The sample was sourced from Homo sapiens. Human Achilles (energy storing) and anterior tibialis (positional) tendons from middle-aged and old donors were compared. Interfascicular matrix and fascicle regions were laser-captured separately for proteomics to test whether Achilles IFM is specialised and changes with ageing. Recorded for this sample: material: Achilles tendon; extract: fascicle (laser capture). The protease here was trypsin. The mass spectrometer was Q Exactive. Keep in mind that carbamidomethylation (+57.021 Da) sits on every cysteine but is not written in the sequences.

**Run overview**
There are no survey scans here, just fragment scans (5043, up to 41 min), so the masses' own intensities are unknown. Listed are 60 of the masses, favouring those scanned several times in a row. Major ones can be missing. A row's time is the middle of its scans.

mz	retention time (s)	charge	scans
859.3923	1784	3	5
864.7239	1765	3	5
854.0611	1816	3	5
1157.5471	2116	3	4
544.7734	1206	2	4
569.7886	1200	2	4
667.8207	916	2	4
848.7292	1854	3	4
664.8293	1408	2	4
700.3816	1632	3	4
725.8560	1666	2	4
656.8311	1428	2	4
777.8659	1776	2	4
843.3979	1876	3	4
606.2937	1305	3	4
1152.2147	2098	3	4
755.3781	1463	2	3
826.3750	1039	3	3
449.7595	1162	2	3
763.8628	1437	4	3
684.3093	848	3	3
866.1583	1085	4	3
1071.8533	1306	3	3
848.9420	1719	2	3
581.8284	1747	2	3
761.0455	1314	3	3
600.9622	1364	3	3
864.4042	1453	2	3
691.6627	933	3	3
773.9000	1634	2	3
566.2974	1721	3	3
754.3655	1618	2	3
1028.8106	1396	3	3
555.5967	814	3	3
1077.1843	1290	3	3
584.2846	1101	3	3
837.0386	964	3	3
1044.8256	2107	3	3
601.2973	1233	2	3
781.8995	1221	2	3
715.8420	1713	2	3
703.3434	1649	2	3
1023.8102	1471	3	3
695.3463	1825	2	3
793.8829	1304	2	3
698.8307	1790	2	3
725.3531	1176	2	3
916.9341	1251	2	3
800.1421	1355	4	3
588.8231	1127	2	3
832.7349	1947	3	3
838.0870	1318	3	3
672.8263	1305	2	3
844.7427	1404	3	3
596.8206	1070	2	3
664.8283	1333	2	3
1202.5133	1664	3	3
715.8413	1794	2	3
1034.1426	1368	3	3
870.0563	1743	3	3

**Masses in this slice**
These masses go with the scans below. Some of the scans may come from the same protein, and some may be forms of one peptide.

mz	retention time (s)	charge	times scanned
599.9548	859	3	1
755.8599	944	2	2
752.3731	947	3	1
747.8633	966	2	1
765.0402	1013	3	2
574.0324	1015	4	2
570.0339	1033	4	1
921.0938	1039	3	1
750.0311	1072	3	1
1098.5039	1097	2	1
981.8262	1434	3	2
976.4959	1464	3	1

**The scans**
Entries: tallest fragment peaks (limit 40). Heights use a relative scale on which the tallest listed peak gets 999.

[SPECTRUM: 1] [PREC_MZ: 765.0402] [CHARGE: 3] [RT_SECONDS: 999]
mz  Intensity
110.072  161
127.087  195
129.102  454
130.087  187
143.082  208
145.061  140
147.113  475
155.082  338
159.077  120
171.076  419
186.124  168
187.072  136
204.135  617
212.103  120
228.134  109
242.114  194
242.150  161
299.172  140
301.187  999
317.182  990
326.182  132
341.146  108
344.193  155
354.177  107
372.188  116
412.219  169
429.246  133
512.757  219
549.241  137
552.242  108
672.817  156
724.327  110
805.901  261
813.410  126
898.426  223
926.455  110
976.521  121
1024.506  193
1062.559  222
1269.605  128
Ions assigned: y1 +K at 147.11 | y2 +G at 204.14 | y3 +P[Oxidation] at 317.18 | y9 at 813.41 | y12 +PGG at 1024.51 | y12 2+ at 512.76 | b3 +GGL at 228.13 | b5 +GS at 372.19 | b14 at 1269.61 | y1-H2O at 129.10 | y1-NH3 at 130.09 | y2-H2O at 186.12 | y3-H2O at 299.17 | b5-H2O at 354.18 | a5 at 344.19 | int PGG at 212.10 | int GEPG at 341.15 | int P[Oxidation]GP[Oxidation]K at 412.22 | int KGDK at 429.25
Leading candidate: GGLGSP[Oxidation]GP[Oxidation]KGDKGEPGGPGADGVP[Oxidation]GK (prob. 30%) / GGLGSP[Oxidation]GP[Oxidation]KGDKGEPGGP[Oxidation]GADGVPGK (prob. 5%) / other (prob. 65%)
Same sequence; the site is what is uncertain.
From: Collagen alpha-1(III) chain (COL3A1, P02461), if the peptide is right

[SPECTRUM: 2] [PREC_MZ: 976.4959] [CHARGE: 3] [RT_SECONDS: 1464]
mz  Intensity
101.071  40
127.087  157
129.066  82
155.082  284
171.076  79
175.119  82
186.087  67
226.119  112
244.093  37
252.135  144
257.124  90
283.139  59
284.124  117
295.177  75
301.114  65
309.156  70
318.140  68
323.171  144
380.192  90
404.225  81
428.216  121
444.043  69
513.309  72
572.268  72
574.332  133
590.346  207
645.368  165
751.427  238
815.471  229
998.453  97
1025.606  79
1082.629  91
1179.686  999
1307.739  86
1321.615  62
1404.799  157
Ions assigned: y1 +R at 175.12 | y4 +TGA at 404.23 | y6 +GI at 574.33 | y7 +A at 645.37 | y9 +GI at 815.47 | y11 +PL at 1025.61 | y11 2+ at 513.31 | y12 +G at 1082.63 | y13 +P at 1179.69 | y13 2+ at 590.35 | y15 +GA at 1307.74 | y16 +P at 1404.80 | y17 2+ +P at 751.43 | b3 +GDA at 244.09 | b4 +G at 301.11 | int GP-CO at 127.09 | int AG at 129.07 | int GP at 155.08 | int P[Oxidation]G at 171.08 | int GQ at 186.09 | int PGA at 226.12 | int GPP at 252.14 | int AGQ at 257.12 | int QGP at 283.14 | int GPPG at 309.16 | int PPGA at 323.17 | int QGPP at 380.19 | int P[Oxidation]GEK at 428.22 | int P[Oxidation]GEKGS at 572.27 | Imm-Q at 101.07
Leading candidate: GDAGQP[Oxidation]GEKGSP[Oxidation]GAQGPPGAPGPLGIAGITGAR (prob. 30%) / other (prob. 70%)
From: Collagen alpha-1(III) chain (COL3A1, P02461), if the peptide is right

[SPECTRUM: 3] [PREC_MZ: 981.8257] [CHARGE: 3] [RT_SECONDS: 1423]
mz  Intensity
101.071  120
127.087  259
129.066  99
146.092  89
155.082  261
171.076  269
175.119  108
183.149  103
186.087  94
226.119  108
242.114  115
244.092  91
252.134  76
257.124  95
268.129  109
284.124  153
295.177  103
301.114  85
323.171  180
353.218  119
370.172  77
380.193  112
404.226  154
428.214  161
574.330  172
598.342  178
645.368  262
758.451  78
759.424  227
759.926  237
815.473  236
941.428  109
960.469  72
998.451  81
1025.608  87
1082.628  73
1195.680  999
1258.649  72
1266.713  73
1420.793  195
Ions assigned: y1 +R at 175.12 | y4 +TGA at 404.23 | y6 +GI at 574.33 | y7 +A at 645.37 | y8 +I at 758.45 | y9 +G at 815.47 | y11 +PL at 1025.61 | y12 +G at 1082.63 | y13 +P[Oxidation] at 1195.68 | y13 2+ at 598.34 | y14 +A at 1266.71 | y16 +PG at 1420.79 | y17 2+ +P at 759.42 | b3 +GDA at 244.09 | b4 +G at 301.11 | int GP-CO at 127.09 | int AG at 129.07 | int GP at 155.08 | int P[Oxidation]G at 171.08 | int GQ at 186.09 | int PGA at 226.12 | int QP[Oxidation] at 242.11 | int GPP at 252.13 | int AGQ at 257.12 | int P[Oxidation]GP at 268.13 | int PPGA at 323.17 | int AGQP[Oxidation] at 370.17 | int QGPP at 380.19 | int P[Oxidation]GEK at 428.21 | Imm-Q at 101.07 | y17 2+ isotope at 759.93
Leading candidate: GDAGQP[Oxidation]GEKGSP[Oxidation]GAQGPPGAP[Oxidation]GPLGIAGITGAR (prob. 30%) / other (prob. 70%)
From: Collagen alpha-1(III) chain (COL3A1, P02461), if the peptide is right

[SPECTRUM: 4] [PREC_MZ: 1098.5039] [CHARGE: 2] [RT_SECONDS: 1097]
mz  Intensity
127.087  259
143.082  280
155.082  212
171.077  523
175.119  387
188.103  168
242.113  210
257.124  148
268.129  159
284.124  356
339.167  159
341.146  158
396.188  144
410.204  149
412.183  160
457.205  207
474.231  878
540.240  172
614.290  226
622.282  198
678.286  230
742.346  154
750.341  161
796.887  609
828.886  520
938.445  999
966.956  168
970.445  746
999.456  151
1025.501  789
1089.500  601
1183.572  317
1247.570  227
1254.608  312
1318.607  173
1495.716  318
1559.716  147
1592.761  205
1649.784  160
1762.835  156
Ions assigned: y1 +R at 175.12 | y4 +P[Oxidation]GE at 474.23 | y6 +GM[Oxidation] at 678.29 | y10 at 1089.50 | y12 +GT at 1247.57 | y13 +A at 1318.61 | y16 +P[Oxidation]GA at 1559.72 | y17 2+ +P at 828.89 | y20 2+ +P[Oxidation]P[Oxidation]G at 970.45 | b4 at 257.12 | b7 +P[Oxidation]P[Oxidation]G at 540.24 | b9 +PP[Oxidation] at 750.34 | y4-NH3 at 457.21 | y6-CH4SO at 614.29 | y7-CH4SO at 742.35 | y10-CH4SO at 1025.50 | y12-CH4SO at 1183.57 | y13-CH4SO at 1254.61 | y16-CH4SO at 1495.72 | y17-CH4SO at 1592.76 | y17-CH4SO 2+ at 796.89 | y18-CH4SO at 1649.78 | y19-CH4SO at 1762.84 | y20-CH4SO 2+ at 938.45 | int AGP[Oxidation] at 242.11 | int P[Oxidation]GP at 268.13 | int GP[Oxidation]P[Oxidation] at 284.12 | int PP[Oxidation]GA at 339.17 | int GP[Oxidation]P[Oxidation]G at 341.15 | int PP[Oxidation]GAA at 410.20
Leading candidate: GAAGP[Oxidation]P[Oxidation]GPP[Oxidation]GAAGTP[Oxidation]GLQGM[Oxidation]P[Oxidation]GER (prob. 40%) / other (prob. 60%)
From: Collagen alpha-1(III) chain (COL3A1, P02461), if the peptide is right

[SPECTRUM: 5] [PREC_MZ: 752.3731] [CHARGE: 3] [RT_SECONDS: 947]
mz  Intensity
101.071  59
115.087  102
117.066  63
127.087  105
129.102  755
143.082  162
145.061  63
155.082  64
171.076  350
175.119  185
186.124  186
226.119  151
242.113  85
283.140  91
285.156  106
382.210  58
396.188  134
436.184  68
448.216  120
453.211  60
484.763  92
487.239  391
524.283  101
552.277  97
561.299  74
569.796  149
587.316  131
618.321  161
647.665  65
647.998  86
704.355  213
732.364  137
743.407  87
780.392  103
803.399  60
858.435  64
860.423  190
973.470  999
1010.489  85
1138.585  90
Ions assigned: y1 +R at 175.12 | y4 +SGE at 448.22 | y5 +L at 561.30 | y6 +G at 618.32 | y7 +N at 732.36 | y8 +A at 803.40 | y9 +G at 860.42 | y10 +P[Oxidation] at 973.47 | y10 2+ at 487.24 | y16 2+ at 780.39 | y18 2+ +GV at 858.44 | y22 3+ at 704.36 | b2 +GS at 145.06 | b11 at 1010.49 | a2 at 117.07 | int GP-CO at 127.09 | int P[Oxidation]G-CO at 143.08 | int GP at 155.08 | int P[Oxidation]G at 171.08 | int KG at 186.12 | int PQ at 226.12 | int P[Oxidation]GA at 242.11 | int GPQ at 283.14 | int QGV at 285.16 | int PQGV at 382.21 | int P[Oxidation]GPQ at 396.19 | int P[Oxidation]GPQG at 453.21 | int P[Oxidation]GPQGV at 552.28 | Imm-Q at 101.07
Leading candidate: GSP[Oxidation]GPQGVKGESGKP[Oxidation]GANGLSGER (prob. 55%) / GSPGP[Oxidation]QGVKGESGKP[Oxidation]GANGLSGER (prob. 10%) / other (prob. 35%)
Same sequence; the site is what is uncertain.
From: Collagen alpha-1(III) chain (COL3A1, P02461), if the peptide is right

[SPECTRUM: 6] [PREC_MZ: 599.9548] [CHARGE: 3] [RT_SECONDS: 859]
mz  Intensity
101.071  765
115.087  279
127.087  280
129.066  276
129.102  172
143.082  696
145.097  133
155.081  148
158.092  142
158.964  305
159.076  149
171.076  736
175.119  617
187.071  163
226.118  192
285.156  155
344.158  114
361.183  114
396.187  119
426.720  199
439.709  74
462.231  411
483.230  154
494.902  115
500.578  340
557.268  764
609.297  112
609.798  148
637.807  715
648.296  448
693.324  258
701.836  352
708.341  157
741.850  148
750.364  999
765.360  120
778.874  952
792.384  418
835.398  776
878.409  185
Ions assigned: y1 +R at 175.12 | y3 +GE at 361.18 | y4 +T at 462.23 | y6 +GE at 648.30 | y11 2+ at 609.30 | y12 2+ +G at 637.81 | y13 2+ +Q at 701.84 | y14 2+ +P at 750.36 | y15 2+ +G at 778.87 | y16 2+ +P[Oxidation] at 835.40 | y16 3+ at 557.27 | b2 +GA at 129.07 | b5 +P[Oxidation]GP at 396.19 | y1-NH3 at 158.09 | y3-NH3 at 344.16 | y13-NH3 2+ at 693.32 | y14-NH3 2+ at 741.85 | a2 at 101.07 | int GP-CO at 127.09 | int P[Oxidation]G-CO at 143.08 | int GP at 155.08 | int TG at 159.08 | int P[Oxidation]G at 171.08 | int GE at 187.07 | int PQ at 226.12 | y11 2+ isotope at 609.80
Leading candidate: GAP[Oxidation]GPQGP[Oxidation]RGDKGETGER (prob. 75%) / other (prob. 25%)
From: Collagen alpha-1(III) chain (COL3A1, P02461), if the peptide is right

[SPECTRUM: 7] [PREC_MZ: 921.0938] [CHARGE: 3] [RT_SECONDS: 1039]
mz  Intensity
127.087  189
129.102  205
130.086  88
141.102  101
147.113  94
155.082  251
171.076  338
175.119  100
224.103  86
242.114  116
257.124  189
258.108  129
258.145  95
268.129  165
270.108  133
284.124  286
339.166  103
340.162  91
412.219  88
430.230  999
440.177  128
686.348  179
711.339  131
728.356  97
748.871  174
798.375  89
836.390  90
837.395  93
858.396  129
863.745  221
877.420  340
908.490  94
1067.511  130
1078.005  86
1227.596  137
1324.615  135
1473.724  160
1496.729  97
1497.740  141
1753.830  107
Ions assigned: y1 +K at 147.11 | y4 +PGE at 430.23 | y7 +AGQ at 686.35 | y9 +GD at 858.40 | y13 at 1227.60 | y16 +P[Oxidation]GV at 1496.73 | y16 2+ at 748.87 | y19 +P[Oxidation]GS at 1753.83 | y19 2+ at 877.42 | y29 3+ at 863.75 | b3 +DGP at 270.11 | b5 +P[Oxidation]G at 440.18 | y1-H2O at 129.10 | y1-NH3 at 130.09 | y2-H2O at 258.15 | y4-H2O at 412.22 | a3 at 242.11 | int GP-CO at 127.09 | int GP at 155.08 | int P[Oxidation]G at 171.08 | int AGQ at 257.12 | int P[Oxidation]GS at 258.11 | int GPP[Oxidation] at 268.13 | int PGE at 284.12 | int P[Oxidation]GPA at 339.17 | int PAGN at 340.16 | y16 isotope at 1497.74
Leading candidate: DGPP[Oxidation]GPAGNTGAP[Oxidation]GSP[Oxidation]GVSGPKGDAGQPGEK (prob. 35%) / other (prob. 65%)
From: Collagen alpha-1(III) chain (COL3A1, P02461), if the peptide is right

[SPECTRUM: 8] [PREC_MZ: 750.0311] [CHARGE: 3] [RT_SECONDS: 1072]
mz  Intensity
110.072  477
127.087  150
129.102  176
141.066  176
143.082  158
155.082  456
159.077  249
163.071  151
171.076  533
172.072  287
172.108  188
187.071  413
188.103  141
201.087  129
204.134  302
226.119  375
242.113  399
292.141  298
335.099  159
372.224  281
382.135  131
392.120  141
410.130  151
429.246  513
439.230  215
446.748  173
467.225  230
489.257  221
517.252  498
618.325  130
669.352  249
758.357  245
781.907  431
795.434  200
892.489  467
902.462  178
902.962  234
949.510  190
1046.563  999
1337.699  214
Ions assigned: y2 +GK at 204.13 | y4 +PA at 372.22 | y5 +G at 429.25 | y9 at 795.43 | y10 +P at 892.49 | y10 2+ at 446.75 | y11 +G at 949.51 | y12 +P at 1046.56 | y15 +PGH at 1337.70 | y15 2+ at 669.35 | y18 2+ +PGA at 781.91 | y21 2+ +P[Oxidation]GA at 902.46 | b2 +GE at 187.07 | y1-H2O at 129.10 | a2 at 159.08 | int PG-CO at 127.09 | int P[Oxidation]G-CO at 143.08 | int PG at 155.08 | int P[Oxidation]G at 171.08 | int NG at 172.07 | int SP[Oxidation] at 201.09 | int GAP at 226.12 | int P[Oxidation]GA at 242.11 | int PGH at 292.14 | int P[Oxidation]GAPGA at 467.23 | int PGAPGH at 517.25 | Imm-H at 110.07 | y21 2+ isotope at 902.96
Leading candidate: GENGSP[Oxidation]GAPGAPGHPGPP[Oxidation]GPVGPAGK (prob. 35%) / other (prob. 65%)
From: Collagen alpha-1(III) chain (COL3A1, P02461), if the peptide is right

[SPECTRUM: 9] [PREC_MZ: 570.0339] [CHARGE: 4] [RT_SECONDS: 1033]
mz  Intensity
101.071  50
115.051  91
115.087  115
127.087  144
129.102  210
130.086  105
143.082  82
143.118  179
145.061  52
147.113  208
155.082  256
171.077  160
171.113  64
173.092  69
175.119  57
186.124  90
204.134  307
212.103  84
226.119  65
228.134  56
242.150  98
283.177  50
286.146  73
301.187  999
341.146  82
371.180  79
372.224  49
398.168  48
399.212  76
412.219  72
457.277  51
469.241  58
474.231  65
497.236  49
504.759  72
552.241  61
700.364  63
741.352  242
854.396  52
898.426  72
Ions assigned: y1 +K at 147.11 | y2 +G at 204.13 | y3 +P at 301.19 | y5 +GV at 457.28 | y8 +GAD at 700.36 | y9 2+ +P at 399.21 | b2 +GG at 115.05 | b3 +L at 228.13 | y1-H2O at 129.10 | y1-NH3 at 130.09 | y2-H2O at 186.12 | y3-H2O at 283.18 | int GP-CO at 127.09 | int P[Oxidation]G-CO at 143.08 | int GL-CO at 143.12 | int GS at 145.06 | int GP at 155.08 | int P[Oxidation]G at 171.08 | int GL at 171.11 | int GGP at 212.10 | int PGA at 226.12 | int PGAD at 341.15 | int PGADG at 398.17 | int PGADGV at 497.24
Leading candidate: GGLGSP[Oxidation]GPKGDKGEP[Oxidation]GGPGADGVPGK (prob. 15%) / GGLGSP[Oxidation]GP[Oxidation]KGDKGEPGGPGADGVPGK (prob. 10%) / other (prob. 75%)
Same sequence; the site is what is uncertain.
From: Collagen alpha-1(III) chain (COL3A1, P02461), if the peptide is right

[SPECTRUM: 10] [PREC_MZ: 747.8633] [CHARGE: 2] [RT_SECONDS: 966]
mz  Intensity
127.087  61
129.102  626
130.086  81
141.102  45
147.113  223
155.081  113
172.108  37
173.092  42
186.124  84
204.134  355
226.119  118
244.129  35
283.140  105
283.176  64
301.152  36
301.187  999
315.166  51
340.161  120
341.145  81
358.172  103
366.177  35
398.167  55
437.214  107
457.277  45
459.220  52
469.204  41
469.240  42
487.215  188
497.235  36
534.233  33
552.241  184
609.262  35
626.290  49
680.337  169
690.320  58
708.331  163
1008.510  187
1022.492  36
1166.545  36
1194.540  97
Ions assigned: y1 +K at 147.11 | y2 +G at 204.13 | y3 +P at 301.19 | y5 +GV at 457.28 | y12 at 1008.51 | b3 +GDK at 301.15 | b4 +G at 358.17 | b5 +E at 487.22 | b14 at 1194.54 | y1-H2O at 129.10 | y1-NH3 at 130.09 | y2-H2O at 186.12 | y3-H2O at 283.18 | b3-H2O at 283.14 | b4-H2O at 340.16 | b4-NH3 at 341.15 | b5-H2O at 469.20 | a5 at 459.22 | a14 at 1166.55 | int PG-CO at 127.09 | int PG at 155.08 | int PGA at 226.12 | int DK at 244.13 | int KGE at 315.17 | int PGGPG at 366.18 | int PGADG at 398.17 | int PGGPGA at 437.21 | int PGADGV at 497.24
Leading candidate: GDKGEPGGPGADGVPGK (prob. 90%)
From: Collagen alpha-1(III) chain (COL3A1, P02461)

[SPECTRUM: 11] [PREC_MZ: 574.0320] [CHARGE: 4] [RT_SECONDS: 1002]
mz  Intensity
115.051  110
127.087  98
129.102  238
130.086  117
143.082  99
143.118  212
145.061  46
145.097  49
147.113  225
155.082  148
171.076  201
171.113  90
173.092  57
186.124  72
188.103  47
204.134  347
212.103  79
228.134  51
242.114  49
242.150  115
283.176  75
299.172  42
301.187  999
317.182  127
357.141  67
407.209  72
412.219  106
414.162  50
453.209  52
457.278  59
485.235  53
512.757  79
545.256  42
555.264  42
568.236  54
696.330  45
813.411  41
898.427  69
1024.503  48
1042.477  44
Ions assigned: y1 +K at 147.11 | y2 +G at 204.13 | y3 +P at 301.19 | y5 +GV at 457.28 | y9 at 813.41 | y9 2+ at 407.21 | y12 +PGG at 1024.50 | y12 2+ at 512.76 | b2 +GG at 115.05 | b3 +L at 228.13 | b6 +GSP[Oxidation] at 485.24 | y1-H2O at 129.10 | y1-NH3 at 130.09 | y2-H2O at 186.12 | y3-H2O at 283.18 | int PG-CO at 127.09 | int P[Oxidation]G-CO at 143.08 | int GL-CO at 143.12 | int GS at 145.06 | int PG at 155.08 | int P[Oxidation]G at 171.08 | int GL at 171.11 | int PGG at 212.10 | int P[Oxidation]GA at 242.11 | int P[Oxidation]K at 242.15 | int GP[Oxidation]K at 299.17 | int P[Oxidation]GAD at 357.14 | int P[Oxidation]GP[Oxidation]K at 412.22 | int P[Oxidation]GADG at 414.16 | int PGGP[Oxidation]GA at 453.21
Leading candidate: GGLGSP[Oxidation]GP[Oxidation]KGDKGEPGGP[Oxidation]GADGVPGK (prob. 30%) / other (prob. 70%)
From: Collagen alpha-1(III) chain (COL3A1, P02461), if the peptide is right

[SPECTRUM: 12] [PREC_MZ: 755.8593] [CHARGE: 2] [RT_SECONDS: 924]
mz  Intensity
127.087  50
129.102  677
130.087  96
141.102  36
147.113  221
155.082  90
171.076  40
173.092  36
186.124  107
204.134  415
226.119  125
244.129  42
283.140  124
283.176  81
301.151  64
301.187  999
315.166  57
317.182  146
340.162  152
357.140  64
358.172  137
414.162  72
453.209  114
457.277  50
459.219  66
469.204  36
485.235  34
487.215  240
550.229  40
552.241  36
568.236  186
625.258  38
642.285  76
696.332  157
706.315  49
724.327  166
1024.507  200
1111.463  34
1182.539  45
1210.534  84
Ions assigned: y1 +K at 147.11 | y2 +G at 204.13 | y3 +P at 301.19 | y5 +GV at 457.28 | y12 at 1024.51 | b3 +GDK at 301.15 | b4 +G at 358.17 | b5 +E at 487.22 | b13 at 1111.46 | b14 +V at 1210.53 | y1-H2O at 129.10 | y1-NH3 at 130.09 | y2-H2O at 186.12 | y3-H2O at 283.18 | b3-H2O at 283.14 | b4-H2O at 340.16 | b5-H2O at 469.20 | a5 at 459.22 | a14 at 1182.54 | int PG-CO at 127.09 | int PG at 155.08 | int GP[Oxidation] at 171.08 | int DK at 244.13 | int KGE at 315.17 | int P[Oxidation]GAD at 357.14 | int P[Oxidation]GADG at 414.16 | int PGGP[Oxidation]GA at 453.21
Leading candidate: GDKGEPGGP[Oxidation]GADGVPGK (prob. 35%) / GDKGEP[Oxidation]GGPGADGVPGK (prob. 35%) / other (prob. 30%)
Same sequence; the site is what is uncertain.
From: Collagen alpha-1(III) chain (COL3A1, P02461), if the peptide is right

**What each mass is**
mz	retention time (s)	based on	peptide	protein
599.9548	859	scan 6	GAP[Oxidation]GPQGP[Oxidation]RGDKGETGER (uncertain)	COL3A1, if the peptide is right
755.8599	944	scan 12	GDKGEPGGP[Oxidation]GADGVPGK (only a guess)	COL3A1, if the peptide is right
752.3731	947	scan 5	GSP[Oxidation]GPQGVKGESGKP[Oxidation]GANGLSGER (uncertain)	COL3A1, if the peptide is right
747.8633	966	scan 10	GDKGEPGGPGADGVPGK	COL3A1
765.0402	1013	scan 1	GGLGSP[Oxidation]GP[Oxidation]KGDKGEPGGPGADGVP[Oxidation]GK (only a guess)	COL3A1, if the peptide is right
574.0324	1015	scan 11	GGLGSP[Oxidation]GP[Oxidation]KGDKGEPGGP[Oxidation]GADGVPGK (only a guess)	COL3A1, if the peptide is right
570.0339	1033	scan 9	GGLGSP[Oxidation]GPKGDKGEP[Oxidation]GGPGADGVPGK (only a guess)	COL3A1, if the peptide is right
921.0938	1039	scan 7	DGPP[Oxidation]GPAGNTGAP[Oxidation]GSP[Oxidation]GVSGPKGDAGQPGEK (only a guess)	COL3A1, if the peptide is right
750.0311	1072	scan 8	GENGSP[Oxidation]GAPGAPGHPGPP[Oxidation]GPVGPAGK (only a guess)	COL3A1, if the peptide is right
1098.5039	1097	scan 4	GAAGP[Oxidation]P[Oxidation]GPP[Oxidation]GAAGTP[Oxidation]GLQGM[Oxidation]P[Oxidation]GER (only a guess)	COL3A1, if the peptide is right
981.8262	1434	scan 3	GDAGQP[Oxidation]GEKGSP[Oxidation]GAQGPPGAP[Oxidation]GPLGIAGITGAR (only a guess)	COL3A1, if the peptide is right
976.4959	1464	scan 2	GDAGQP[Oxidation]GEKGSP[Oxidation]GAQGPPGAPGPLGIAGITGAR (only a guess)	COL3A1, if the peptide is right